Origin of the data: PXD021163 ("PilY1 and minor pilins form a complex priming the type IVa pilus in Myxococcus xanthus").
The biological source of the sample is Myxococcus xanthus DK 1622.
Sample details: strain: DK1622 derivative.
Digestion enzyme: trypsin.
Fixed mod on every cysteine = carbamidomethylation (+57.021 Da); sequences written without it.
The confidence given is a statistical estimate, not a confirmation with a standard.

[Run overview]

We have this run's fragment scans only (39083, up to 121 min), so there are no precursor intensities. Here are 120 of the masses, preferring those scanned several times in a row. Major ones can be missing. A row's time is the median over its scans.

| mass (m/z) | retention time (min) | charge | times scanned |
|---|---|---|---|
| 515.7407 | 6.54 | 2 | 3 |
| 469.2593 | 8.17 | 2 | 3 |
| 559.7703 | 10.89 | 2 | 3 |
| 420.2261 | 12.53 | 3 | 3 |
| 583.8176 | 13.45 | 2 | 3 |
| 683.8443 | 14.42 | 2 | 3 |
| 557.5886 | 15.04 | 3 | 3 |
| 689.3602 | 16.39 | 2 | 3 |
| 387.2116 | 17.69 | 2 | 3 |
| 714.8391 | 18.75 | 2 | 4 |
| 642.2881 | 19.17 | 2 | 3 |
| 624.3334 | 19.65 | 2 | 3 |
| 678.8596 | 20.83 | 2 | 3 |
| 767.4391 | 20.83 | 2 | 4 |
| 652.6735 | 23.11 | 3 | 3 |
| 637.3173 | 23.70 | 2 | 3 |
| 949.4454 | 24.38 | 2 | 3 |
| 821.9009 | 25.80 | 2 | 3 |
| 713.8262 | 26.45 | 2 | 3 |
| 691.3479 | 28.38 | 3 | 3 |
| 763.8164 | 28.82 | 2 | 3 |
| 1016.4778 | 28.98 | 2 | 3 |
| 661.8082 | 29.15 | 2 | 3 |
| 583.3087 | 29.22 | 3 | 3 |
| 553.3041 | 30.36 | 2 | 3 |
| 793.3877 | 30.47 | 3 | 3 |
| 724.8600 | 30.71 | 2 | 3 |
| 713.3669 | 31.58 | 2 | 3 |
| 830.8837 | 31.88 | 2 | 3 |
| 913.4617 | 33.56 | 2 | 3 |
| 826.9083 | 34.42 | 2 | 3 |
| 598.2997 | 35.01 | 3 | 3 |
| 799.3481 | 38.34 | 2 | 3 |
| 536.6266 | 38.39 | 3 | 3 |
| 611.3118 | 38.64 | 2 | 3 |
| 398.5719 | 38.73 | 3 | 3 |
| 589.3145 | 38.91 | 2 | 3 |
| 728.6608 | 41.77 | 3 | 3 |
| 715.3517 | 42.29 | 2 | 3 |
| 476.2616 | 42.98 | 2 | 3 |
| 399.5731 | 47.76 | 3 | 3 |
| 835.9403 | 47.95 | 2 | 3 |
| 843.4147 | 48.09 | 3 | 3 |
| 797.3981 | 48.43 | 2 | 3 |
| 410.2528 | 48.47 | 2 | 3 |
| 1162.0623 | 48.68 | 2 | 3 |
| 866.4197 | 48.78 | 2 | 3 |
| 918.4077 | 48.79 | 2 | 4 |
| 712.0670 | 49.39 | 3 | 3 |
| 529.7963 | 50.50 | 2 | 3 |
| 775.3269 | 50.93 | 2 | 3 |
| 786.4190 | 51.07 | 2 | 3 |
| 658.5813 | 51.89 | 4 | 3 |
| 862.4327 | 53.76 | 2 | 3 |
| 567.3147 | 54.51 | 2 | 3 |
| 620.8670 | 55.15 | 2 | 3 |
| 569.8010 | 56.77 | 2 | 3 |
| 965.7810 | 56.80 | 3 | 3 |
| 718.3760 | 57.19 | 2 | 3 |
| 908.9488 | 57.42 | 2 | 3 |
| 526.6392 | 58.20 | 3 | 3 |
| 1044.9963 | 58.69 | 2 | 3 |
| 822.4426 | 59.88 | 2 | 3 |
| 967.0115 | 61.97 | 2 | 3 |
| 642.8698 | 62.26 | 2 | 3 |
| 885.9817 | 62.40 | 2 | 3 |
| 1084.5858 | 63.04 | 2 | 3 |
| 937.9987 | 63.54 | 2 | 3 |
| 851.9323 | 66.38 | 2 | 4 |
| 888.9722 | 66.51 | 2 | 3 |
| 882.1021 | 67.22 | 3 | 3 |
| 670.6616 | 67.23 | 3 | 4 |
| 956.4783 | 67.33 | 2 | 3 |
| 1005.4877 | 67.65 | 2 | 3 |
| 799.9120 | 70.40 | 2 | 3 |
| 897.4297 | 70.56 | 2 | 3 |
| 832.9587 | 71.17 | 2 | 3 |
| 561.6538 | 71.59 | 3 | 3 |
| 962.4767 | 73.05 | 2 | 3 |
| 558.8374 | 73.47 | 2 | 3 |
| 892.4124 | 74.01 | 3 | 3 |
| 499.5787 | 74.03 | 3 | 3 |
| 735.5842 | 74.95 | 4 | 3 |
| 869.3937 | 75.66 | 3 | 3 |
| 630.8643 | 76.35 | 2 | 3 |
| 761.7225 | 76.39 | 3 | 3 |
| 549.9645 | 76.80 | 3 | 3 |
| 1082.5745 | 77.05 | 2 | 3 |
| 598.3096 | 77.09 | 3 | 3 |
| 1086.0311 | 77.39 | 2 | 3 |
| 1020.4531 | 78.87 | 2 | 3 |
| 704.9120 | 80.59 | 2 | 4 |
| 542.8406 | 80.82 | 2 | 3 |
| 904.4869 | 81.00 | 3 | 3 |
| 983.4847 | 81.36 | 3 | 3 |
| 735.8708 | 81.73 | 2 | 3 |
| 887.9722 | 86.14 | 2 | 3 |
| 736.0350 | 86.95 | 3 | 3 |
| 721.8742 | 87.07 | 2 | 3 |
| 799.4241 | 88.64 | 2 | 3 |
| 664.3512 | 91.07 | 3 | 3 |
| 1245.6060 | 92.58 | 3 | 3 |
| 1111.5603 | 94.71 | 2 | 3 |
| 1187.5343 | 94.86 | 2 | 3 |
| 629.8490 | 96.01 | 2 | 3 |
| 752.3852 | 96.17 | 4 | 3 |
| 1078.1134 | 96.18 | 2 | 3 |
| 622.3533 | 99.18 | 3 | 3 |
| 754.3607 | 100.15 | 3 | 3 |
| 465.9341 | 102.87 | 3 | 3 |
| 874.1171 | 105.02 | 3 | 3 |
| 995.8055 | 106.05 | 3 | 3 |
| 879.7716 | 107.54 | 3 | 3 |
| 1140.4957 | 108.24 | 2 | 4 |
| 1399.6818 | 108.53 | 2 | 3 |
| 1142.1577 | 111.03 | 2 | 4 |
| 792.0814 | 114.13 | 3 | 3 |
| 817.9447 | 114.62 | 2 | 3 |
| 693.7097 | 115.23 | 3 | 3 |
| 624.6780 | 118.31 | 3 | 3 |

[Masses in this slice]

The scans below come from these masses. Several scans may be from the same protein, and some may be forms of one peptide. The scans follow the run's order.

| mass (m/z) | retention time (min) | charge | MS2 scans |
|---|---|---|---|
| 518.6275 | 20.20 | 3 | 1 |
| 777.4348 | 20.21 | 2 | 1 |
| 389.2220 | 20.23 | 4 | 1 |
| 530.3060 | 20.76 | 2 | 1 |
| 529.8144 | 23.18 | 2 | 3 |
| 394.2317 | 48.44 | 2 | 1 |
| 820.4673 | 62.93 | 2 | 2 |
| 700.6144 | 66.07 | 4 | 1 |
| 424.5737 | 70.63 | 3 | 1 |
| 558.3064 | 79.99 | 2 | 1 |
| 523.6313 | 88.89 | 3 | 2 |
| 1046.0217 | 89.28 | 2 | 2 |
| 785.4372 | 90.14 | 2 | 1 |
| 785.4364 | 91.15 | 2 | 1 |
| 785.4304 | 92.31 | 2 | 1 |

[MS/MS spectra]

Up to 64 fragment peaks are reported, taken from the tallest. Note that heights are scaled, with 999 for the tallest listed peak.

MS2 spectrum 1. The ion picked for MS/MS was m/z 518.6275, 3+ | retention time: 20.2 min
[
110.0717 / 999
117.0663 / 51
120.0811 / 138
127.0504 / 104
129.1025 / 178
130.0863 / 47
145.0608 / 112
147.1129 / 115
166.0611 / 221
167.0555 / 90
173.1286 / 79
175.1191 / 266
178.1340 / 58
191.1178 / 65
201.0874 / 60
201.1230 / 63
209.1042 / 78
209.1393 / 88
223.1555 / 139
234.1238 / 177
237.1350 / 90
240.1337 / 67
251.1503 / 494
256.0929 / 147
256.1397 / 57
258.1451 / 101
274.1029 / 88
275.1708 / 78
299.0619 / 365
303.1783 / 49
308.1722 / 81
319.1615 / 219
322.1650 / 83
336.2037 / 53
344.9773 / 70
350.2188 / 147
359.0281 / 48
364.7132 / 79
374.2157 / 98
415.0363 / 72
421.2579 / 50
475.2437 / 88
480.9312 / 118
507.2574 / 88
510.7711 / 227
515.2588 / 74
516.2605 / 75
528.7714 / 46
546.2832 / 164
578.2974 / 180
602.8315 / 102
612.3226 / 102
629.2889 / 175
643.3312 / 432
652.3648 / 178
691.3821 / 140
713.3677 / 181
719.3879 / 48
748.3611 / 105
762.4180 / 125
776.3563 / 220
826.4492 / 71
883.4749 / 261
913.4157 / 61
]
Shortlist:
1) LHVLAHGLTTHAQR: 0.99
Source protein: Co-chaperone DjlA N-terminal domain-containing protein (MXAN_5979, Q1CZQ9)
Assigned peaks:
[
110.0717 / 999 Imm-H
117.0663 / 51 ?
120.0811 / 138 ?
127.0504 / 104 ?
129.1025 / 178 ?
130.0863 / 47 ?
145.0608 / 112 ?
147.1129 / 115 ?
166.0611 / 221 ?
167.0555 / 90 ?
173.1286 / 79 ?
175.1191 / 266 y(1)
178.1340 / 58 ?
191.1178 / 65 ?
201.0874 / 60 ?
201.1230 / 63 ?
209.1042 / 78 int(AH)
209.1393 / 88 int(HV-28)
223.1555 / 139 a(2)
234.1238 / 177 ?
237.1350 / 90 int(HV)
240.1337 / 67 ?
251.1503 / 494 b(2)
256.0929 / 147 ?
256.1397 / 57 y(4)^2
258.1451 / 101 ?
274.1029 / 88 ?
275.1708 / 78 ?
299.0619 / 365 ?
303.1783 / 49 y(2)
308.1722 / 81 int(HGL)
319.1615 / 219 ?
322.1650 / 83 ?
336.2037 / 53 b(6)^2
344.9773 / 70 ?
350.2188 / 147 b(3)
359.0281 / 48 ?
364.7132 / 79 b(7)^2
374.2157 / 98 y(3)
415.0363 / 72 ?
421.2579 / 50 b(8)^2
475.2437 / 88 ?
480.9312 / 118 y(13)^3
507.2574 / 88 ?
510.7711 / 227 y(9)^2
515.2588 / 74 ?
516.2605 / 75 ?
528.7714 / 46 ?
546.2832 / 164 y(10)^2
578.2974 / 180 ?
602.8315 / 102 y(11)^2
612.3226 / 102 y(5)
629.2889 / 175 ?
643.3312 / 432 ?
652.3648 / 178 y(12)^2
691.3821 / 140 ?
713.3677 / 181 y(6)
719.3879 / 48 ?
748.3611 / 105 ?
762.4180 / 125 ?
776.3563 / 220 ?
826.4492 / 71 y(7)
883.4749 / 261 y(8)
913.4157 / 61 ?
]

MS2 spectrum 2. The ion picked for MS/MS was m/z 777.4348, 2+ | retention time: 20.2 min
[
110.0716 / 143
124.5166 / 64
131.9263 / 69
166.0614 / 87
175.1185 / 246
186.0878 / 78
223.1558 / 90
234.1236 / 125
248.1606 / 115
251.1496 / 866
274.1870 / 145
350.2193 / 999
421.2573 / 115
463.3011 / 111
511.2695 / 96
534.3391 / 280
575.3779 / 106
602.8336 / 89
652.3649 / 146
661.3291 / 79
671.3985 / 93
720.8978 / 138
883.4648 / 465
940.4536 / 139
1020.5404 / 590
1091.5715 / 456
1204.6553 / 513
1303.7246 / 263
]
The same neutral mass as scan 1, in a different charge state and at about the same time. Shared peaks include scan 1's b(2), b(3), b(8)^2, y(1), y(8), y(11)^2 and y(12)^2.
Shortlist:
1) LHVLAHGLTTHAQR: 0.99
Source protein: Co-chaperone DjlA N-terminal domain-containing protein (MXAN_5979, Q1CZQ9)
Assigned peaks:
[
110.0716 / 143 Imm-H
124.5166 / 64 ?
131.9263 / 69 ?
166.0614 / 87 ?
175.1185 / 246 y(1)
186.0878 / 78 ?
223.1558 / 90 a(2)
234.1236 / 125 ?
248.1606 / 115 ?
251.1496 / 866 b(2)
274.1870 / 145 ?
350.2193 / 999 b(3)
421.2573 / 115 b(8)^2
463.3011 / 111 b(4)
511.2695 / 96 y(4)
534.3391 / 280 b(5)
575.3779 / 106 ?
602.8336 / 89 y(11)^2
652.3649 / 146 y(12)^2
661.3291 / 79 ?
671.3985 / 93 b(6)
720.8978 / 138 y(13)^2
883.4648 / 465 y(8)
940.4536 / 139 ?
1020.5404 / 590 y(9)
1091.5715 / 456 y(10)
1204.6553 / 513 y(11)
1303.7246 / 263 y(12)
]

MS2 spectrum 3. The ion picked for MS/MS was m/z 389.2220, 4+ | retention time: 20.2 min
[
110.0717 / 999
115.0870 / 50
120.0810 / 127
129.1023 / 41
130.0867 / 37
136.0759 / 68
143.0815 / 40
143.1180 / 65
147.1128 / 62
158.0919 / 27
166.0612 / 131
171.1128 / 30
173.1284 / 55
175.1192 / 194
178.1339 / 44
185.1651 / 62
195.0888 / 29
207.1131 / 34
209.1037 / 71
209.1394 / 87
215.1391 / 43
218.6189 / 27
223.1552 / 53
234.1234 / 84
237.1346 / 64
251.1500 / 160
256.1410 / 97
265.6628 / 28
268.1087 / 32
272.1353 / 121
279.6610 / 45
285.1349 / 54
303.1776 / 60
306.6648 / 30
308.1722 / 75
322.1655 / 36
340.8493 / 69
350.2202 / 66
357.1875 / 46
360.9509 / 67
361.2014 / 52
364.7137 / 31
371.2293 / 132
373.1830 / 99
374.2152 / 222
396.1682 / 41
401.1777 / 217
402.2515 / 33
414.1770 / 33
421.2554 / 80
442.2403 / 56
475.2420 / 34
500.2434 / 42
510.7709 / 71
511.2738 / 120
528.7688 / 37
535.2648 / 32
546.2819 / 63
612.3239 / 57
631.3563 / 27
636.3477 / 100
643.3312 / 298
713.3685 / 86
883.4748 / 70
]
The same neutral mass as scan 1, in a different charge state and at about the same time. Shared peaks include that scan's y(1), y(2), y(3), y(4)^2, y(5), y(6), y(8) and y(9)^2.
Shortlist:
1) LHVLAHGLTTHAQR: 0.99
Source protein: Co-chaperone DjlA N-terminal domain-containing protein (MXAN_5979, Q1CZQ9)
Assigned peaks:
[
110.0717 / 999 Imm-H
115.0870 / 50 ?
120.0810 / 127 ?
129.1023 / 41 ?
130.0867 / 37 ?
136.0759 / 68 ?
143.0815 / 40 ?
143.1180 / 65 int(GL-28)
147.1128 / 62 ?
158.0919 / 27 y(1)-17
166.0612 / 131 ?
171.1128 / 30 int(GL)
173.1284 / 55 ?
175.1192 / 194 y(1)
178.1339 / 44 ?
185.1651 / 62 ?
195.0888 / 29 int(HG)
207.1131 / 34 ?
209.1037 / 71 int(AH)
209.1394 / 87 int(HV-28)
215.1391 / 43 int(LT)
218.6189 / 27 ?
223.1552 / 53 a(2)
234.1234 / 84 ?
237.1346 / 64 int(HV)
251.1500 / 160 b(2)
256.1410 / 97 y(4)^2
265.6628 / 28 ?
268.1087 / 32 ?
272.1353 / 121 ?
279.6610 / 45 ?
285.1349 / 54 ?
303.1776 / 60 y(2)
306.6648 / 30 y(5)^2
308.1722 / 75 int(HGL)
322.1655 / 36 ?
340.8493 / 69 y(9)^3
350.2202 / 66 b(3)
357.1875 / 46 y(6)^2
360.9509 / 67 y(13)^4
361.2014 / 52 y(13)^4 13C
364.7137 / 31 b(7)^2
371.2293 / 132 ?
373.1830 / 99 ?
374.2152 / 222 y(3)
396.1682 / 41 ?
401.1777 / 217 ?
402.2515 / 33 ?
414.1770 / 33 ?
421.2554 / 80 b(8)^2
442.2403 / 56 y(8)^2
475.2420 / 34 ?
500.2434 / 42 ?
510.7709 / 71 y(9)^2
511.2738 / 120 y(4)
528.7688 / 37 ?
535.2648 / 32 ?
546.2819 / 63 ?
612.3239 / 57 y(5)
631.3563 / 27 ?
636.3477 / 100 ?
643.3312 / 298 ?
713.3685 / 86 y(6)
883.4748 / 70 y(8)
]
Likely co-fragmented peptide: RDEVEFHPAYHR/4 at m/z 389.69, with b(2) 272.14, b(3) 401.18, y(3) 475.24, b(4) 500.24, y(4) 546.28, y(5) 643.33

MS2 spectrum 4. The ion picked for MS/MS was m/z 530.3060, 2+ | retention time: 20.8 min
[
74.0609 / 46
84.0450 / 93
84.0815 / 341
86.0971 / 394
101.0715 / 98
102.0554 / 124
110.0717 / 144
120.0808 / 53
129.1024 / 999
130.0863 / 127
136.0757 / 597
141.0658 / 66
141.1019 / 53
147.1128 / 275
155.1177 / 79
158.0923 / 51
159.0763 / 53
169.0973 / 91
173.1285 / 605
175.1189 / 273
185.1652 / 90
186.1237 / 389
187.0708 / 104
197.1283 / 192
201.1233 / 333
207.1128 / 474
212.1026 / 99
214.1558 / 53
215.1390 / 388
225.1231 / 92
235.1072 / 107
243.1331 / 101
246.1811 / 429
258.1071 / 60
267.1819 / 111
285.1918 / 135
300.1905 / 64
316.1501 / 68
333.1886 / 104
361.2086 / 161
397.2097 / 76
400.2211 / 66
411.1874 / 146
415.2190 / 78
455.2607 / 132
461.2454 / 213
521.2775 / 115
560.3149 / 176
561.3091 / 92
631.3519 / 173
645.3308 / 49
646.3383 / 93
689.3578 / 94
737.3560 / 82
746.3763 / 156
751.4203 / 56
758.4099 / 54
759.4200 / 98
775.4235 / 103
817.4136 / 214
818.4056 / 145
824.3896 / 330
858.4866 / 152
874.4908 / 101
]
Shortlist:
1) GKVDVTVN[Deamidated]VK: 0.99
Source protein: Small ribosomal subunit protein uS9 (rpsI, Q1DAU4)
Assigned peaks:
[
74.0609 / 46 Imm-T
84.0450 / 93 ?
84.0815 / 341 Imm-K-17
86.0971 / 394 ?
101.0715 / 98 ?
102.0554 / 124 ?
110.0717 / 144 ?
120.0808 / 53 ?
129.1024 / 999 y(1)-18
130.0863 / 127 y(1)-17
136.0757 / 597 ?
141.0658 / 66 ?
141.1019 / 53 ?
147.1128 / 275 y(1)
155.1177 / 79 ?
158.0923 / 51 ?
159.0763 / 53 ?
169.0973 / 91 b(2)-17
173.1285 / 605 ?
175.1189 / 273 ?
185.1652 / 90 ?
186.1237 / 389 b(2)
187.0708 / 104 ?
197.1283 / 192 ?
201.1233 / 333 ?
207.1128 / 474 ?
212.1026 / 99 ?
214.1558 / 53 ?
215.1390 / 388 ?
225.1231 / 92 ?
235.1072 / 107 ?
243.1331 / 101 ?
246.1811 / 429 y(2)
258.1071 / 60 ?
267.1819 / 111 b(3)-18
285.1918 / 135 b(3)
300.1905 / 64 ?
316.1501 / 68 ?
333.1886 / 104 ?
361.2086 / 161 y(3)
397.2097 / 76 ?
400.2211 / 66 b(4)
411.1874 / 146 ?
415.2190 / 78 ?
455.2607 / 132 ?
461.2454 / 213 ?
521.2775 / 115 ?
560.3149 / 176 ?
561.3091 / 92 ?
631.3519 / 173 ?
645.3308 / 49 ?
646.3383 / 93 ?
689.3578 / 94 ?
737.3560 / 82 ?
746.3763 / 156 ?
751.4203 / 56 ?
758.4099 / 54 ?
759.4200 / 98 ?
775.4235 / 103 y(7)
817.4136 / 214 ?
818.4056 / 145 ?
824.3896 / 330 ?
858.4866 / 152 ?
874.4908 / 101 y(8)
]

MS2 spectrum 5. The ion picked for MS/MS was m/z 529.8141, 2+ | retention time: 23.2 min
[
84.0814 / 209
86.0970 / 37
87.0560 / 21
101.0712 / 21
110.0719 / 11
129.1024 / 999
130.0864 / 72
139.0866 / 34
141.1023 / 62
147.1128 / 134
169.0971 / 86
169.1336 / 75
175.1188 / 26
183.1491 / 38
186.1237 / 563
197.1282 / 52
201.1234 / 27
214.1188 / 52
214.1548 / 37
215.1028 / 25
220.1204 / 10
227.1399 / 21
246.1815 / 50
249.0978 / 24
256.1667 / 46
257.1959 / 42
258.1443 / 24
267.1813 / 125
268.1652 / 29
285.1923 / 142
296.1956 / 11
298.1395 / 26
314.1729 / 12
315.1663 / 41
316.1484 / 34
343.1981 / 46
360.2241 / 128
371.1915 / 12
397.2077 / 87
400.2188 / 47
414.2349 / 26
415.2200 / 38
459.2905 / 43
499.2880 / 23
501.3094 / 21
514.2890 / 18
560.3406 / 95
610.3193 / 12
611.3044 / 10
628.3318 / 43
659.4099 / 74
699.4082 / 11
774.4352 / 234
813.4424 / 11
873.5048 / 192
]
Compared with scan 4, the neutral mass is about 0.98 Da lighter. Recurring here: scan 4's b(2), b(3), b(4), y(1) and y(2). Shifted by that mass: scan 4's y(3) to 360.22, y(7) to 774.44, y(8) to 873.50.
Shortlist:
1) GKVDVTVNVK: 0.99
Source protein: Small ribosomal subunit protein uS9 (rpsI, Q1DAU4)
Assigned peaks:
[
84.0814 / 209 Imm-K-17
86.0970 / 37 ?
87.0560 / 21 Imm-N
101.0712 / 21 ?
110.0719 / 11 ?
129.1024 / 999 y(1)-18
130.0864 / 72 y(1)-17
139.0866 / 34 ?
141.1023 / 62 ?
147.1128 / 134 y(1)
169.0971 / 86 b(2)-17
169.1336 / 75 ?
175.1188 / 26 ?
183.1491 / 38 ?
186.1237 / 563 b(2)
197.1282 / 52 ?
201.1234 / 27 int(VT)
214.1188 / 52 int(VN)
214.1548 / 37 ?
215.1028 / 25 int(VD)
220.1204 / 10 ?
227.1399 / 21 ?
246.1815 / 50 y(2)
249.0978 / 24 ?
256.1667 / 46 ?
257.1959 / 42 a(3)
258.1443 / 24 ?
267.1813 / 125 b(3)-18
268.1652 / 29 b(3)-17
285.1923 / 142 b(3)
296.1956 / 11 ?
298.1395 / 26 int(DVT-18)
314.1729 / 12 int(VDV)
315.1663 / 41 int(TVN)
316.1484 / 34 int(DVT)
343.1981 / 46 y(3)-17
360.2241 / 128 y(3)
371.1915 / 12 ?
397.2077 / 87 ?
400.2188 / 47 b(4)
414.2349 / 26 int(VTVN)
415.2200 / 38 int(VDVT)
459.2905 / 43 y(4)
499.2880 / 23 b(5)
501.3094 / 21 ?
514.2890 / 18 ?
560.3406 / 95 y(5)
610.3193 / 12 ?
611.3044 / 10 ?
628.3318 / 43 ?
659.4099 / 74 y(6)
699.4082 / 11 b(7)
774.4352 / 234 y(7)
813.4424 / 11 b(8)
873.5048 / 192 y(8)
]

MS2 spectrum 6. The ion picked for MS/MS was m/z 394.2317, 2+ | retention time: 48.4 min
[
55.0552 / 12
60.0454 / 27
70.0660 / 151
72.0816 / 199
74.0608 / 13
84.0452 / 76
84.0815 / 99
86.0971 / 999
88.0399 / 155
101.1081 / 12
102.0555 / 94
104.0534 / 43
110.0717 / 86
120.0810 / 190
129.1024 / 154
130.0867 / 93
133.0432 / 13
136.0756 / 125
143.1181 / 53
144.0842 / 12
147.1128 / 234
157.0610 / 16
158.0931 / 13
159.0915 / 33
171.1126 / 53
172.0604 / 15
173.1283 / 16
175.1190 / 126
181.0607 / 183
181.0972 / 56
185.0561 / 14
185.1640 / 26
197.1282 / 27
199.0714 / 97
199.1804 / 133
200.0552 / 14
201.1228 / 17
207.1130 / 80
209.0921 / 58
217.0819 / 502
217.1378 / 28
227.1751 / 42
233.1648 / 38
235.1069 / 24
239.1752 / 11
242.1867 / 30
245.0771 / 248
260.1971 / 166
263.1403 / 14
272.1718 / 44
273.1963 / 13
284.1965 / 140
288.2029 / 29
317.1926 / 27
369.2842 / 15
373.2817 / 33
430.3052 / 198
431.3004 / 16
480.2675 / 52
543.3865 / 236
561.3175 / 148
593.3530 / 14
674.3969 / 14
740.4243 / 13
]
Shortlist:
1) DELGLLK: 0.99
Source protein: Co-chaperone DjlA N-terminal domain-containing protein (MXAN_5979, Q1CZQ9)
Assigned peaks:
[
55.0552 / 12 ?
60.0454 / 27 ?
70.0660 / 151 ?
72.0816 / 199 ?
74.0608 / 13 ?
84.0452 / 76 Imm-E-18
84.0815 / 99 Imm-K-17
86.0971 / 999 Imm-L/I
88.0399 / 155 a(1)
101.1081 / 12 Imm-K
102.0555 / 94 Imm-E
104.0534 / 43 ?
110.0717 / 86 ?
120.0810 / 190 ?
129.1024 / 154 y(1)-18
130.0867 / 93 y(1)-17
133.0432 / 13 ?
136.0756 / 125 ?
143.1181 / 53 int(LG-28)
144.0842 / 12 ?
147.1128 / 234 y(1)
157.0610 / 16 ?
158.0931 / 13 ?
159.0915 / 33 ?
171.1126 / 53 int(LG)
172.0604 / 15 ?
173.1283 / 16 ?
175.1190 / 126 ?
181.0607 / 183 ?
181.0972 / 56 ?
185.0561 / 14 ?
185.1640 / 26 ?
197.1282 / 27 ?
199.0714 / 97 ?
199.1804 / 133 int(LL-28)
200.0552 / 14 ?
201.1228 / 17 ?
207.1130 / 80 ?
209.0921 / 58 ?
217.0819 / 502 a(2)
217.1378 / 28 ?
227.1751 / 42 int(LL)
233.1648 / 38 ?
235.1069 / 24 ?
239.1752 / 11 ?
242.1867 / 30 y(2)-18
245.0771 / 248 b(2)
260.1971 / 166 y(2)
263.1403 / 14 ?
272.1718 / 44 ?
273.1963 / 13 ?
284.1965 / 140 int(LGL)
288.2029 / 29 ?
317.1926 / 27 ?
369.2842 / 15 ?
373.2817 / 33 y(3)
430.3052 / 198 y(4)
431.3004 / 16 ?
480.2675 / 52 ?
543.3865 / 236 y(5)
561.3175 / 148 ?
593.3530 / 14 ?
674.3969 / 14 ?
740.4243 / 13 ?
]

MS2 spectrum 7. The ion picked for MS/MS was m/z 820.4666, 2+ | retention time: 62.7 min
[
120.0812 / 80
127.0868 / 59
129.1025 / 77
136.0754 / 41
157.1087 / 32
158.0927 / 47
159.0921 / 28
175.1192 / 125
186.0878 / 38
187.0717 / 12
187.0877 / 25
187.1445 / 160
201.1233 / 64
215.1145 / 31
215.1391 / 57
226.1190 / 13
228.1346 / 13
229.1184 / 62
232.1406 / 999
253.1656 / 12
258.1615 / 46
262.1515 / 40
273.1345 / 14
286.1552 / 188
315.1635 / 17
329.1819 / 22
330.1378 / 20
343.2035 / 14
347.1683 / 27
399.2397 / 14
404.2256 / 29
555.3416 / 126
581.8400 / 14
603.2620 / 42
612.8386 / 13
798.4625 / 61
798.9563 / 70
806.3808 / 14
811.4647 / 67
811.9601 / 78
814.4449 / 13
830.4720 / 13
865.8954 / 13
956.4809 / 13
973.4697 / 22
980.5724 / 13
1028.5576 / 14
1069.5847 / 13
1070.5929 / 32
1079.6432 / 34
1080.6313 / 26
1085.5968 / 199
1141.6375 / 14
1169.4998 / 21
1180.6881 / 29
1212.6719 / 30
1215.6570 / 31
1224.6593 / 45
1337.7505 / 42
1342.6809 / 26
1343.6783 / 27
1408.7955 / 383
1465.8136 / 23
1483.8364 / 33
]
Shortlist:
1) VWIRPGTGLVTIN[Deamidated]GR: 0.99
Source protein: Small ribosomal subunit protein uS9 (rpsI, Q1DAU4)
Assigned peaks:
[
120.0812 / 80 ?
127.0868 / 59 ?
129.1025 / 77 ?
136.0754 / 41 ?
157.1087 / 32 y(1)-18
158.0927 / 47 y(1)-17
159.0921 / 28 Imm-W
175.1192 / 125 y(1)
186.0878 / 38 ?
187.0717 / 12 ?
187.0877 / 25 ?
187.1445 / 160 int(TI-28)
201.1233 / 64 int(VT)
215.1145 / 31 y(2)-17
215.1391 / 57 int(TI)
226.1190 / 13 ?
228.1346 / 13 ?
229.1184 / 62 int(IN[Deamidated])
232.1406 / 999 y(2)
253.1656 / 12 ?
258.1615 / 46 a(2)
262.1515 / 40 ?
273.1345 / 14 ?
286.1552 / 188 b(2)
315.1635 / 17 ?
329.1819 / 22 int(GTGL)
330.1378 / 20 y(3)-17
343.2035 / 14 ?
347.1683 / 27 y(3)
399.2397 / 14 b(3)
404.2256 / 29 ?
555.3416 / 126 b(4)
581.8400 / 14 b(11)-18^2
603.2620 / 42 ?
612.8386 / 13 y(12)-17^2
798.4625 / 61 ?
798.9563 / 70 ?
806.3808 / 14 ?
811.4647 / 67 prec-18^2
811.9601 / 78 prec-17^2
814.4449 / 13 ?
830.4720 / 13 y(8)
865.8954 / 13 ?
956.4809 / 13 ?
973.4697 / 22 ?
980.5724 / 13 b(9)
1028.5576 / 14 ?
1069.5847 / 13 ?
1070.5929 / 32 ?
1079.6432 / 34 b(10)
1080.6313 / 26 ?
1085.5968 / 199 y(11)
1141.6375 / 14 ?
1169.4998 / 21 ?
1180.6881 / 29 b(11)
1212.6719 / 30 ?
1215.6570 / 31 ?
1224.6593 / 45 ?
1337.7505 / 42 y(13)-17
1342.6809 / 26 ?
1343.6783 / 27 ?
1408.7955 / 383 b(13)
1465.8136 / 23 b(14)
1483.8364 / 33 ?
]

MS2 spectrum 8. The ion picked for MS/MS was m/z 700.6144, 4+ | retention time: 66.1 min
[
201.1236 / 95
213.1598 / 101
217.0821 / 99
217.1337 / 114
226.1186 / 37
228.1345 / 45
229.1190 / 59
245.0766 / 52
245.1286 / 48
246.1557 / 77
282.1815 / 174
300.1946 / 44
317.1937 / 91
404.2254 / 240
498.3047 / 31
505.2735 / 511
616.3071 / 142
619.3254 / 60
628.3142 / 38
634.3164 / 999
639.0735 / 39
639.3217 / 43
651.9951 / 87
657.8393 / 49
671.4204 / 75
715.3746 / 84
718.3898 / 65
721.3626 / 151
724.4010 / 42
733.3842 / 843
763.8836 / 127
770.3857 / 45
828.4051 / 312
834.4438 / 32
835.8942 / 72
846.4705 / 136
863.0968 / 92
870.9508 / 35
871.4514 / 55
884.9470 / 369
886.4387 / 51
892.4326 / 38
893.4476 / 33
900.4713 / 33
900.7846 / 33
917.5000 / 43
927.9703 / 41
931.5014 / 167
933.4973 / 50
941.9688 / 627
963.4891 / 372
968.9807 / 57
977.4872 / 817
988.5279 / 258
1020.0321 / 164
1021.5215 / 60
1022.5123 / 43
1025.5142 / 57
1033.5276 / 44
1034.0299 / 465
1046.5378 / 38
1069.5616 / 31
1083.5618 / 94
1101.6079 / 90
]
Shortlist:
1) VLERPEFEGTRPDELNALVETSAAR: 0.99
Source protein: Co-chaperone DjlA N-terminal domain-containing protein (MXAN_5979, Q1CZQ9)
Assigned peaks:
[
201.1236 / 95 int(VE-28)
213.1598 / 101 b(2)
217.0821 / 99 int(DE-28)
217.1337 / 114 ?
226.1186 / 37 ?
228.1345 / 45 int(LN)
229.1190 / 59 int(VE)
245.0766 / 52 int(DE)
245.1286 / 48 ?
246.1557 / 77 y(2)
282.1815 / 174 ?
300.1946 / 44 ?
317.1937 / 91 y(3)
404.2254 / 240 y(4)
498.3047 / 31 b(4)
505.2735 / 511 y(5)
616.3071 / 142 y(6)-18
619.3254 / 60 ?
628.3142 / 38 b(16)^3
634.3164 / 999 y(6)
639.0735 / 39 ?
639.3217 / 43 ?
651.9951 / 87 b(17)^3
657.8393 / 49 b(11)^2
671.4204 / 75 ?
715.3746 / 84 y(7)-18
718.3898 / 65 ?
721.3626 / 151 ?
724.4010 / 42 b(6)
733.3842 / 843 y(7)
763.8836 / 127 b(13)^2
770.3857 / 45 ?
828.4051 / 312 b(14)^2
834.4438 / 32 ?
835.8942 / 72 ?
846.4705 / 136 y(8)
863.0968 / 92 y(23)^3
870.9508 / 35 ?
871.4514 / 55 ?
884.9470 / 369 b(15)^2
886.4387 / 51 ?
892.4326 / 38 ?
893.4476 / 33 ?
900.4713 / 33 y(17)^2
900.7846 / 33 y(24)^3
917.5000 / 43 y(9)
927.9703 / 41 ?
931.5014 / 167 ?
933.4973 / 50 ?
941.9688 / 627 b(16)^2
963.4891 / 372 ?
968.9807 / 57 b(17)-17^2
977.4872 / 817 b(17)^2
988.5279 / 258 ?
1020.0321 / 164 ?
1021.5215 / 60 ?
1022.5123 / 43 ?
1025.5142 / 57 b(18)-17^2
1033.5276 / 44 ?
1034.0299 / 465 b(18)^2
1046.5378 / 38 ?
1069.5616 / 31 ?
1083.5618 / 94 b(19)^2
1101.6079 / 90 ?
]

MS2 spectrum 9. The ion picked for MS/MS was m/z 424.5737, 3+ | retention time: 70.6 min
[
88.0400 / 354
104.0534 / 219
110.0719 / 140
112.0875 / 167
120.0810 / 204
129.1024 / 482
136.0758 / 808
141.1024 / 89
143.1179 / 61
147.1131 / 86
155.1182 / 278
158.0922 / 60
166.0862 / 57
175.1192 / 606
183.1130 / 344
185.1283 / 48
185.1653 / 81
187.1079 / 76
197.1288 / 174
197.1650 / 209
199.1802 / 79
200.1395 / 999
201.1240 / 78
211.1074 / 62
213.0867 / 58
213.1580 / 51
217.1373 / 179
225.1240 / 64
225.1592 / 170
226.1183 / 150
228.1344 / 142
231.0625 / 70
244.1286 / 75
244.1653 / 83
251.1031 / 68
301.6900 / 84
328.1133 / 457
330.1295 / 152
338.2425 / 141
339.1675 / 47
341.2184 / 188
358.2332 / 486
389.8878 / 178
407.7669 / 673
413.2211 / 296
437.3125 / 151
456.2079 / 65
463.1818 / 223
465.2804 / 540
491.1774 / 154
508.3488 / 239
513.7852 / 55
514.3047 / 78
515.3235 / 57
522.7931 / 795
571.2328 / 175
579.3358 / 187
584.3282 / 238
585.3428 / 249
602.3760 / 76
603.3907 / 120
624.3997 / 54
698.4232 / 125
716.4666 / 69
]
Shortlist:
1) NLDDVLASLRR: 0.99
Source protein: Co-chaperone DjlA N-terminal domain-containing protein (MXAN_5979, Q1CZQ9)
Assigned peaks:
[
88.0400 / 354 Imm-D
104.0534 / 219 ?
110.0719 / 140 ?
112.0875 / 167 Imm-R-17
120.0810 / 204 ?
129.1024 / 482 ?
136.0758 / 808 ?
141.1024 / 89 ?
143.1179 / 61 ?
147.1131 / 86 ?
155.1182 / 278 ?
158.0922 / 60 y(1)-17
166.0862 / 57 ?
175.1192 / 606 y(1)
183.1130 / 344 ?
185.1283 / 48 ?
185.1653 / 81 ?
187.1079 / 76 ?
197.1288 / 174 ?
197.1650 / 209 ?
199.1802 / 79 ?
200.1395 / 999 a(2)
201.1240 / 78 ?
211.1074 / 62 b(2)-17
213.0867 / 58 ?
213.1580 / 51 ?
217.1373 / 179 ?
225.1240 / 64 ?
225.1592 / 170 ?
226.1183 / 150 ?
228.1344 / 142 b(2)
231.0625 / 70 ?
244.1286 / 75 ?
244.1653 / 83 ?
251.1031 / 68 ?
301.6900 / 84 y(5)^2
328.1133 / 457 ?
330.1295 / 152 int(DDV)
338.2425 / 141 ?
339.1675 / 47 ?
341.2184 / 188 ?
358.2332 / 486 y(6)^2
389.8878 / 178 ?
407.7669 / 673 y(7)^2
413.2211 / 296 ?
437.3125 / 151 ?
456.2079 / 65 ?
463.1818 / 223 ?
465.2804 / 540 y(8)^2
491.1774 / 154 ?
508.3488 / 239 ?
513.7852 / 55 y(9)-18^2
514.3047 / 78 y(4)-17
515.3235 / 57 ?
522.7931 / 795 y(9)^2
571.2328 / 175 ?
579.3358 / 187 y(10)^2
584.3282 / 238 ?
585.3428 / 249 y(5)-17
602.3760 / 76 y(5)
603.3907 / 120 ?
624.3997 / 54 ?
698.4232 / 125 ?
716.4666 / 69 ?
]

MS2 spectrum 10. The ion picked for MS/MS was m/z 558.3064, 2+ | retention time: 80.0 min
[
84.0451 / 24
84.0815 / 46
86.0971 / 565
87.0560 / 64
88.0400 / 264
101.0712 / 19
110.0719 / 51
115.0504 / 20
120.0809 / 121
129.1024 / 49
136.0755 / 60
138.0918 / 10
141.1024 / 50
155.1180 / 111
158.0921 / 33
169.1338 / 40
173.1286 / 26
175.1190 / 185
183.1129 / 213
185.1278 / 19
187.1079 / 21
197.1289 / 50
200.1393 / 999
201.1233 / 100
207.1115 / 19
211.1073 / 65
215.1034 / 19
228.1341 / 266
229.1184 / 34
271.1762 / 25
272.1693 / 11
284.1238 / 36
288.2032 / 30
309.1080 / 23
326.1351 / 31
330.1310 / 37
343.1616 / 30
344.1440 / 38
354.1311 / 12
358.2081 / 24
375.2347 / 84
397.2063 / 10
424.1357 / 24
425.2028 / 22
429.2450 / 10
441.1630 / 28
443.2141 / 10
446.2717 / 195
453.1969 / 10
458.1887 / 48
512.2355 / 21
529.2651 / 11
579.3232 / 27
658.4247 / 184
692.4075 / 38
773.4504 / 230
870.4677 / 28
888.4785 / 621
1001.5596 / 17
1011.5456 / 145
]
Compared with scan 9, the neutral mass is about 156.10 Da lighter. The peaks in common include scan 9's b(2) and y(1). Shifted by that mass: that scan's y(5) to 446.27 (y(4) here).
Shortlist:
1) NLDDVLASLR: 0.99
Source protein: Co-chaperone DjlA N-terminal domain-containing protein (MXAN_5979, Q1CZQ9)
Assigned peaks:
[
84.0451 / 24 ?
84.0815 / 46 ?
86.0971 / 565 Imm-L/I
87.0560 / 64 a(1)
88.0400 / 264 Imm-D
101.0712 / 19 ?
110.0719 / 51 ?
115.0504 / 20 ?
120.0809 / 121 ?
129.1024 / 49 ?
136.0755 / 60 ?
138.0918 / 10 ?
141.1024 / 50 ?
155.1180 / 111 ?
158.0921 / 33 y(1)-17
169.1338 / 40 ?
173.1286 / 26 int(SL-28)
175.1190 / 185 y(1)
183.1129 / 213 int(SL-18)
185.1278 / 19 int(LA)
187.1079 / 21 int(DV-28)
197.1289 / 50 ?
200.1393 / 999 a(2)
201.1233 / 100 int(SL)
207.1115 / 19 ?
211.1073 / 65 b(2)-17
215.1034 / 19 int(DV)
228.1341 / 266 b(2)
229.1184 / 34 int(LD)
271.1762 / 25 y(2)-17
272.1693 / 11 ?
284.1238 / 36 ?
288.2032 / 30 y(2)
309.1080 / 23 ?
326.1351 / 31 b(3)-17
330.1310 / 37 int(DDV)
343.1616 / 30 b(3)
344.1440 / 38 int(LDD)
354.1311 / 12 ?
358.2081 / 24 y(3)-17
375.2347 / 84 y(3)
397.2063 / 10 ?
424.1357 / 24 ?
425.2028 / 22 ?
429.2450 / 10 y(4)-17
441.1630 / 28 b(4)-17
443.2141 / 10 int(LDDV)
446.2717 / 195 y(4)
453.1969 / 10 ?
458.1887 / 48 b(4)
512.2355 / 21 ?
529.2651 / 11 ?
579.3232 / 27 ?
658.4247 / 184 y(6)
692.4075 / 38 ?
773.4504 / 230 y(7)
870.4677 / 28 y(8)-18
888.4785 / 621 y(8)
1001.5596 / 17 y(9)
1011.5456 / 145 ?
]

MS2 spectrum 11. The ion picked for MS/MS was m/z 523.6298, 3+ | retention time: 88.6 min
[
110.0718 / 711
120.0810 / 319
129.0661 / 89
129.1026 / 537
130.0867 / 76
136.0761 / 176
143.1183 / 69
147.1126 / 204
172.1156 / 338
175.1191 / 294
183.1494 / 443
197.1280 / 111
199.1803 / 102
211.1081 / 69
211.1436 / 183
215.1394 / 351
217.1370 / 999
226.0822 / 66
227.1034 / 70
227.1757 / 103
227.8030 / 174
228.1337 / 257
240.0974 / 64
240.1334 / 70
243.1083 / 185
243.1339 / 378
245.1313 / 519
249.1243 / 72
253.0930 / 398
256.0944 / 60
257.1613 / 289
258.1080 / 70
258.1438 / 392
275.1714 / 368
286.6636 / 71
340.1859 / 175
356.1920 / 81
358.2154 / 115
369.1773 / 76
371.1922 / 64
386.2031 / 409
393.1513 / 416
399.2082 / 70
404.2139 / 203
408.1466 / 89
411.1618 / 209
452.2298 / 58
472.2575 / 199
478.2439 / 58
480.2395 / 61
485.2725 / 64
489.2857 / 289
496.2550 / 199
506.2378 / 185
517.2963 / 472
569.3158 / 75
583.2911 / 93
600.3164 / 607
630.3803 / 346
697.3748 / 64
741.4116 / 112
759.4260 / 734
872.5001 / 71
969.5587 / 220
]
Shortlist:
1) MILNQPLEILEQK: 0.99
Source protein: Small ribosomal subunit protein uS9 (rpsI, Q1DAU4)
Assigned peaks:
[
110.0718 / 711 ?
120.0810 / 319 ?
129.0661 / 89 ?
129.1026 / 537 y(1)-18
130.0867 / 76 y(1)-17
136.0761 / 176 ?
143.1183 / 69 ?
147.1126 / 204 y(1)
172.1156 / 338 ?
175.1191 / 294 ?
183.1494 / 443 int(PL-28)
197.1280 / 111 ?
199.1803 / 102 int(IL-28)
211.1081 / 69 ?
211.1436 / 183 int(PL)
215.1394 / 351 int(LE-28)
217.1370 / 999 a(2)
226.0822 / 66 ?
227.1034 / 70 ?
227.1757 / 103 int(IL)
227.8030 / 174 ?
228.1337 / 257 int(LN)
240.0974 / 64 int(EQ-18)
240.1334 / 70 ?
243.1083 / 185 int(NQ)
243.1339 / 378 int(LE)
245.1313 / 519 b(2)
249.1243 / 72 ?
253.0930 / 398 ?
256.0944 / 60 ?
257.1613 / 289 y(2)-18
258.1080 / 70 int(EQ)
258.1438 / 392 y(2)-17
275.1714 / 368 y(2)
286.6636 / 71 ?
340.1859 / 175 int(PLE)
356.1920 / 81 int(LNQ)
358.2154 / 115 b(3)
369.1773 / 76 ?
371.1922 / 64 int(LEQ)
386.2031 / 409 y(3)-18
393.1513 / 416 ?
399.2082 / 70 ?
404.2139 / 203 y(3)
408.1466 / 89 ?
411.1618 / 209 ?
452.2298 / 58 ?
472.2575 / 199 b(4)
478.2439 / 58 ?
480.2395 / 61 ?
485.2725 / 64 ?
489.2857 / 289 ?
496.2550 / 199 ?
506.2378 / 185 ?
517.2963 / 472 y(4)
569.3158 / 75 ?
583.2911 / 93 b(5)-17
600.3164 / 607 b(5)
630.3803 / 346 y(5)
697.3748 / 64 b(6)
741.4116 / 112 y(6)-18
759.4260 / 734 y(6)
872.5001 / 71 y(7)
969.5587 / 220 y(8)
]

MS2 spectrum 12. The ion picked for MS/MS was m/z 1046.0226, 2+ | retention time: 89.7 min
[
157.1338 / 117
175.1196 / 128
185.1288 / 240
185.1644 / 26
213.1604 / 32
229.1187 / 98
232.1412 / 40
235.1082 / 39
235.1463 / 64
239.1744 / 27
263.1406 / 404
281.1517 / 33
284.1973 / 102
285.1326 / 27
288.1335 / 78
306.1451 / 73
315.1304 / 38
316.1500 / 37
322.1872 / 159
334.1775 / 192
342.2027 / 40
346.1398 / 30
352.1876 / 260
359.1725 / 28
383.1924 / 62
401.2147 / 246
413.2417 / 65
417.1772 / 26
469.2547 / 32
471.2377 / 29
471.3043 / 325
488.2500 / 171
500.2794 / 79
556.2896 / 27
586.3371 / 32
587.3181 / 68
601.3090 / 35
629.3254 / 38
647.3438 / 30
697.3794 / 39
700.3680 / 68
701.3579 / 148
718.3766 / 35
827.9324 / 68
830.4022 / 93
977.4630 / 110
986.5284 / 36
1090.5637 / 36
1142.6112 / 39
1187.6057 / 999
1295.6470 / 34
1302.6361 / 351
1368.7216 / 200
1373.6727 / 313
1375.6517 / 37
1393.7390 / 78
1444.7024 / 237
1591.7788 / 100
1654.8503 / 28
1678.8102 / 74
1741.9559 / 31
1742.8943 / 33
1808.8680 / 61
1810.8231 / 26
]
Shortlist:
1) ALVESFAADPLFENVSPER: 0.99
Source protein: Co-chaperone DjlA N-terminal domain-containing protein (MXAN_5979, Q1CZQ9)
Assigned peaks:
[
157.1338 / 117 a(2)
175.1196 / 128 y(1)
185.1288 / 240 b(2)
185.1644 / 26 int(LV-28)
213.1604 / 32 int(LV)
229.1187 / 98 int(VE)
232.1412 / 40 ?
235.1082 / 39 int(SF)
235.1463 / 64 ?
239.1744 / 27 ?
263.1406 / 404 ?
281.1517 / 33 ?
284.1973 / 102 b(3)
285.1326 / 27 ?
288.1335 / 78 int(SFA-18)
306.1451 / 73 int(SFA)
315.1304 / 38 ?
316.1500 / 37 int(VES)
322.1872 / 159 ?
334.1775 / 192 ?
342.2027 / 40 int(LVE)
346.1398 / 30 ?
352.1876 / 260 ?
359.1725 / 28 ?
383.1924 / 62 ?
401.2147 / 246 y(3)
413.2417 / 65 b(4)
417.1772 / 26 ?
469.2547 / 32 ?
471.2377 / 29 ?
471.3043 / 325 ?
488.2500 / 171 y(4)
500.2794 / 79 b(5)
556.2896 / 27 ?
586.3371 / 32 ?
587.3181 / 68 y(5)
601.3090 / 35 ?
629.3254 / 38 b(6)-18
647.3438 / 30 b(6)
697.3794 / 39 ?
700.3680 / 68 b(7)-18
701.3579 / 148 y(6)
718.3766 / 35 b(7)
827.9324 / 68 ?
830.4022 / 93 y(7)
977.4630 / 110 y(8)
986.5284 / 36 ?
1090.5637 / 36 y(9)
1142.6112 / 39 ?
1187.6057 / 999 y(10)
1295.6470 / 34 ?
1302.6361 / 351 y(11)
1368.7216 / 200 ?
1373.6727 / 313 y(12)
1375.6517 / 37 ?
1393.7390 / 78 ?
1444.7024 / 237 y(13)
1591.7788 / 100 y(14)
1654.8503 / 28 ?
1678.8102 / 74 y(15)
1741.9559 / 31 ?
1742.8943 / 33 ?
1808.8680 / 61 ?
1810.8231 / 26 ?
]

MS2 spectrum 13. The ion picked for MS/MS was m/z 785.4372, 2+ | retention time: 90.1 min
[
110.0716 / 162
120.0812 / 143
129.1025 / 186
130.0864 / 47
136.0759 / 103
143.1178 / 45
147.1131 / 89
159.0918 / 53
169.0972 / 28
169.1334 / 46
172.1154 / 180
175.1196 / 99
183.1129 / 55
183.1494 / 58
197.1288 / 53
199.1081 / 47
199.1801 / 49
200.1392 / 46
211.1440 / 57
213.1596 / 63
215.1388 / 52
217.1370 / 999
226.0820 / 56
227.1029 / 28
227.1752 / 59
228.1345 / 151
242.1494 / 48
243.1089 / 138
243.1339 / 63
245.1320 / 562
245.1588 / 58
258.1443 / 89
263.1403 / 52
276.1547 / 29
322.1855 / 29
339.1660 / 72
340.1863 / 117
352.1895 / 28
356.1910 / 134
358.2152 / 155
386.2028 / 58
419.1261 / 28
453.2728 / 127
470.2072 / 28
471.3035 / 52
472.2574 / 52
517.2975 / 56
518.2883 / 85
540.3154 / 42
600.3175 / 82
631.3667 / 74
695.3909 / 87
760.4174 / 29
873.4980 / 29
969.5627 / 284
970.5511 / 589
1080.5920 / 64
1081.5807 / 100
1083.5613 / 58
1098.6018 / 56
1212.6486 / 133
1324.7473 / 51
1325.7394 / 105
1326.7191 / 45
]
Relative to scan 11, the neutral mass is about 0.99 Da heavier. The peaks in common include that scan's b(2), b(3), b(4), b(5) and y(1). Shifted by that mass: scan 11's y(4) to 518.29, y(5) to 631.37, y(6) to 760.42, y(7) to 873.50, y(8) to 970.55.
Shortlist:
1) MILNQPLEILEQ[Deamidated]K: 0.85
Source protein: Small ribosomal subunit protein uS9 (rpsI, Q1DAU4)
Assigned peaks:
[
110.0716 / 162 ?
120.0812 / 143 ?
129.1025 / 186 y(1)-18
130.0864 / 47 y(1)-17
136.0759 / 103 ?
143.1178 / 45 ?
147.1131 / 89 y(1)
159.0918 / 53 ?
169.0972 / 28 ?
169.1334 / 46 ?
172.1154 / 180 ?
175.1196 / 99 ?
183.1129 / 55 ?
183.1494 / 58 int(PL-28)
197.1288 / 53 ?
199.1081 / 47 ?
199.1801 / 49 int(IL-28)
200.1392 / 46 int(LN-28)
211.1440 / 57 int(PL)
213.1596 / 63 ?
215.1388 / 52 int(LE-28)
217.1370 / 999 a(2)
226.0820 / 56 ?
227.1029 / 28 ?
227.1752 / 59 int(IL)
228.1345 / 151 int(LN)
242.1494 / 48 ?
243.1089 / 138 int(NQ)
243.1339 / 63 int(LE)
245.1320 / 562 b(2)
245.1588 / 58 ?
258.1443 / 89 y(2)-18
263.1403 / 52 ?
276.1547 / 29 y(2)
322.1855 / 29 ?
339.1660 / 72 ?
340.1863 / 117 int(PLE)
352.1895 / 28 ?
356.1910 / 134 int(LNQ)
358.2152 / 155 b(3)
386.2028 / 58 ?
419.1261 / 28 ?
453.2728 / 127 int(PLEI)
470.2072 / 28 ?
471.3035 / 52 ?
472.2574 / 52 b(4)
517.2975 / 56 ?
518.2883 / 85 y(4)
540.3154 / 42 ?
600.3175 / 82 b(5)
631.3667 / 74 y(5)
695.3909 / 87 ?
760.4174 / 29 y(6)
873.4980 / 29 y(7)
969.5627 / 284 ?
970.5511 / 589 y(8)
1080.5920 / 64 y(9)-18
1081.5807 / 100 y(9)-17
1083.5613 / 58 ?
1098.6018 / 56 y(9)
1212.6486 / 133 y(10)
1324.7473 / 51 ?
1325.7394 / 105 y(11)
1326.7191 / 45 ?
]

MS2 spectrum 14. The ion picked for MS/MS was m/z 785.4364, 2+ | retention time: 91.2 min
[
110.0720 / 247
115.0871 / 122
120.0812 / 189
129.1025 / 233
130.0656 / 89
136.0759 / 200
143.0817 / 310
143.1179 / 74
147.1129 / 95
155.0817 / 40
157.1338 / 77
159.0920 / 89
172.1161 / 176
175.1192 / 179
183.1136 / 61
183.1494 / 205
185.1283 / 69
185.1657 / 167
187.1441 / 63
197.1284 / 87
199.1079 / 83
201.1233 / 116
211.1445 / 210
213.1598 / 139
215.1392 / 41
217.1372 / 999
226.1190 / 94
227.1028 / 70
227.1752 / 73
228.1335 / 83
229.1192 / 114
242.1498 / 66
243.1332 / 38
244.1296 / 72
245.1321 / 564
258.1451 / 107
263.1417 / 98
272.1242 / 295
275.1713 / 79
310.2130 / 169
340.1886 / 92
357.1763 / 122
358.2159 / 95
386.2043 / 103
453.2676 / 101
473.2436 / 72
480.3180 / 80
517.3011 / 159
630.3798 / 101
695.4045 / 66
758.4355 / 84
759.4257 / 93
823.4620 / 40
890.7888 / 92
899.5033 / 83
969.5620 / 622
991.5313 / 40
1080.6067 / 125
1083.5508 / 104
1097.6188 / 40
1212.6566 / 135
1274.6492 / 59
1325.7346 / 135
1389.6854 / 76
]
Same precursor as scan 13. A modification may sit on another residue here, which would move the fragments between the two sites. Recurring here: that scan's b(2), b(3), y(1), y(10) and y(11).
Shortlist:
1) MILN[Deamidated]QPLEILEQK: 0.90
Source protein: Small ribosomal subunit protein uS9 (rpsI, Q1DAU4)
Assigned peaks:
[
110.0720 / 247 ?
115.0871 / 122 ?
120.0812 / 189 ?
129.1025 / 233 y(1)-18
130.0656 / 89 ?
136.0759 / 200 ?
143.0817 / 310 ?
143.1179 / 74 ?
147.1129 / 95 y(1)
155.0817 / 40 ?
157.1338 / 77 ?
159.0920 / 89 ?
172.1161 / 176 ?
175.1192 / 179 ?
183.1136 / 61 ?
183.1494 / 205 ?
185.1283 / 69 ?
185.1657 / 167 ?
187.1441 / 63 ?
197.1284 / 87 ?
199.1079 / 83 ?
201.1233 / 116 ?
211.1445 / 210 ?
213.1598 / 139 ?
215.1392 / 41 ?
217.1372 / 999 a(2)
226.1190 / 94 ?
227.1028 / 70 ?
227.1752 / 73 ?
228.1335 / 83 ?
229.1192 / 114 ?
242.1498 / 66 ?
243.1332 / 38 ?
244.1296 / 72 ?
245.1321 / 564 b(2)
258.1451 / 107 y(2)-17
263.1417 / 98 ?
272.1242 / 295 ?
275.1713 / 79 y(2)
310.2130 / 169 ?
340.1886 / 92 int(PLE)
357.1763 / 122 int(LN[Deamidated]Q)
358.2159 / 95 b(3)
386.2043 / 103 y(3)-18
453.2676 / 101 int(PLEI)
473.2436 / 72 b(4)
480.3180 / 80 ?
517.3011 / 159 y(4)
630.3798 / 101 y(5)
695.4045 / 66 ?
758.4355 / 84 ?
759.4257 / 93 y(6)
823.4620 / 40 ?
890.7888 / 92 ?
899.5033 / 83 ?
969.5620 / 622 y(8)
991.5313 / 40 ?
1080.6067 / 125 ?
1083.5508 / 104 ?
1097.6188 / 40 y(9)
1212.6566 / 135 y(10)
1274.6492 / 59 ?
1325.7346 / 135 y(11)
1389.6854 / 76 ?
]

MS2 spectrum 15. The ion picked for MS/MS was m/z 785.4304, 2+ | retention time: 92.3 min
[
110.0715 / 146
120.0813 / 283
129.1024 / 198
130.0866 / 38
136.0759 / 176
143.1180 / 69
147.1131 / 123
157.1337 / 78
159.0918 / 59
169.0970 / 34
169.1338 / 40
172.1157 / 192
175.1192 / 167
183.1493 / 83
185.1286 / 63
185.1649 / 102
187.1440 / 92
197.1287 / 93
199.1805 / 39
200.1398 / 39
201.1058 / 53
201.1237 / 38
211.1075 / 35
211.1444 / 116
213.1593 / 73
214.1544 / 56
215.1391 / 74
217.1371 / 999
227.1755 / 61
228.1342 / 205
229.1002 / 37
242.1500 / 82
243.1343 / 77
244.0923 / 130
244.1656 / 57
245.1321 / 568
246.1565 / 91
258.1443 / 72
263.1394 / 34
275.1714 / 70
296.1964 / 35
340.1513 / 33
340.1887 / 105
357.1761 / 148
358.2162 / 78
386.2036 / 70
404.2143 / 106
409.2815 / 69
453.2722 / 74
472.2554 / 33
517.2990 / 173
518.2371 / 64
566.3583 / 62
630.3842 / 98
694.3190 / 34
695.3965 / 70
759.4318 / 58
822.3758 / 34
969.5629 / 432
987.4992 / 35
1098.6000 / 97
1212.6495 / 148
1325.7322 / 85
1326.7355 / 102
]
Same precursor as scan 14. A modification may sit on another residue here, which would move the fragments between the two sites. Shared peaks include scan 14's y(1), y(2), y(4), y(5), y(6), y(8), y(10) and y(11).
Shortlist:
1) MILNQ[Deamidated]PLEILEQK: 0.85
2) MILN[Deamidated]QPLEILEQK: 0.15
These differ only in where the modification sits.
Source protein: Small ribosomal subunit protein uS9 (rpsI, Q1DAU4)
Assigned peaks (best match):
[
110.0715 / 146 ?
120.0813 / 283 ?
129.1024 / 198 y(1)-18
130.0866 / 38 y(1)-17
136.0759 / 176 ?
143.1180 / 69 ?
147.1131 / 123 y(1)
157.1337 / 78 ?
159.0918 / 59 ?
169.0970 / 34 ?
169.1338 / 40 ?
172.1157 / 192 ?
175.1192 / 167 ?
183.1493 / 83 int(PL-28)
185.1286 / 63 ?
185.1649 / 102 ?
187.1440 / 92 ?
197.1287 / 93 ?
199.1805 / 39 int(IL-28)
200.1398 / 39 int(LN-28)
201.1058 / 53 ?
201.1237 / 38 ?
211.1075 / 35 ?
211.1444 / 116 int(PL)
213.1593 / 73 ?
214.1544 / 56 ?
215.1391 / 74 int(LE-28)
217.1371 / 999 a(2)
227.1755 / 61 int(IL)
228.1342 / 205 int(LN)
229.1002 / 37 ?
242.1500 / 82 ?
243.1343 / 77 int(LE)
244.0923 / 130 int(NQ[Deamidated])
244.1656 / 57 ?
245.1321 / 568 b(2)
246.1565 / 91 ?
258.1443 / 72 y(2)-17
263.1394 / 34 ?
275.1714 / 70 y(2)
296.1964 / 35 ?
340.1513 / 33 ?
340.1887 / 105 int(Q[Deamidated]PL)
357.1761 / 148 int(LNQ[Deamidated])
358.2162 / 78 b(3)
386.2036 / 70 y(3)-18
404.2143 / 106 y(3)
409.2815 / 69 ?
453.2722 / 74 int(PLEI)
472.2554 / 33 b(4)
517.2990 / 173 y(4)
518.2371 / 64 ?
566.3583 / 62 int(PLEIL)
630.3842 / 98 y(5)
694.3190 / 34 ?
695.3965 / 70 int(PLEILE)
759.4318 / 58 y(6)
822.3758 / 34 ?
969.5629 / 432 y(8)
987.4992 / 35 ?
1098.6000 / 97 y(9)
1212.6495 / 148 y(10)
1325.7322 / 85 y(11)
1326.7355 / 102 y(11) 13C
]

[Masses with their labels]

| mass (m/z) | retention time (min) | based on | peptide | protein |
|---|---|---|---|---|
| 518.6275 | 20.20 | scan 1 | LHVLAHGLTTHAQR | Co-chaperone DjlA N-terminal domain-containing protein (Q1CZQ9) |
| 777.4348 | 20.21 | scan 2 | LHVLAHGLTTHAQR | Co-chaperone DjlA N-terminal domain-containing protein (Q1CZQ9) |
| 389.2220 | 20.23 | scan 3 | LHVLAHGLTTHAQR | Co-chaperone DjlA N-terminal domain-containing protein (Q1CZQ9) |
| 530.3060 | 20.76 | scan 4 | GKVDVTVN[Deamidated]VK | rpsI |
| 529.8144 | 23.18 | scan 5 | GKVDVTVNVK | rpsI |
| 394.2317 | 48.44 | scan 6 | DELGLLK | Co-chaperone DjlA N-terminal domain-containing protein (Q1CZQ9) |
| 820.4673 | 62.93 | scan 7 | VWIRPGTGLVTIN[Deamidated]GR | rpsI |
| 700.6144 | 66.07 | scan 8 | VLERPEFEGTRPDELNALVETSAAR | Co-chaperone DjlA N-terminal domain-containing protein (Q1CZQ9) |
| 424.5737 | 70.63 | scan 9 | NLDDVLASLRR | Co-chaperone DjlA N-terminal domain-containing protein (Q1CZQ9) |
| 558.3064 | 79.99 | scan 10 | NLDDVLASLR | Co-chaperone DjlA N-terminal domain-containing protein (Q1CZQ9) |
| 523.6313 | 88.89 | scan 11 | MILNQPLEILEQK | rpsI |
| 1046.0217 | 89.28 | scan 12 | ALVESFAADPLFENVSPER | Co-chaperone DjlA N-terminal domain-containing protein (Q1CZQ9) |
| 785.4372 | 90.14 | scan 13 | MILNQPLEILEQ[Deamidated]K | rpsI |
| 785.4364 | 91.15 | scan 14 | MILN[Deamidated]QPLEILEQK | rpsI |
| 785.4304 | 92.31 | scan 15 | MILNQ[Deamidated]PLEILEQK (site uncertain) | rpsI |

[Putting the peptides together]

- Scans 1, 2, 3, 6, 8, 9, 10 and 12: 6 peptides of Co-chaperone DjlA N-terminal domain-containing protein (MXAN_5979, Q1CZQ9). These scans cover residues 43-67, 73-83, 111-117, 176-194 and 215-228 of its 274 residues.
- Scans 4, 5, 7, 11, 13, 14 and 15: 3 peptides of Small ribosomal subunit protein uS9 (rpsI, Q1DAU4). These scans cover residues 22-36 and 49-71 of its 133 residues.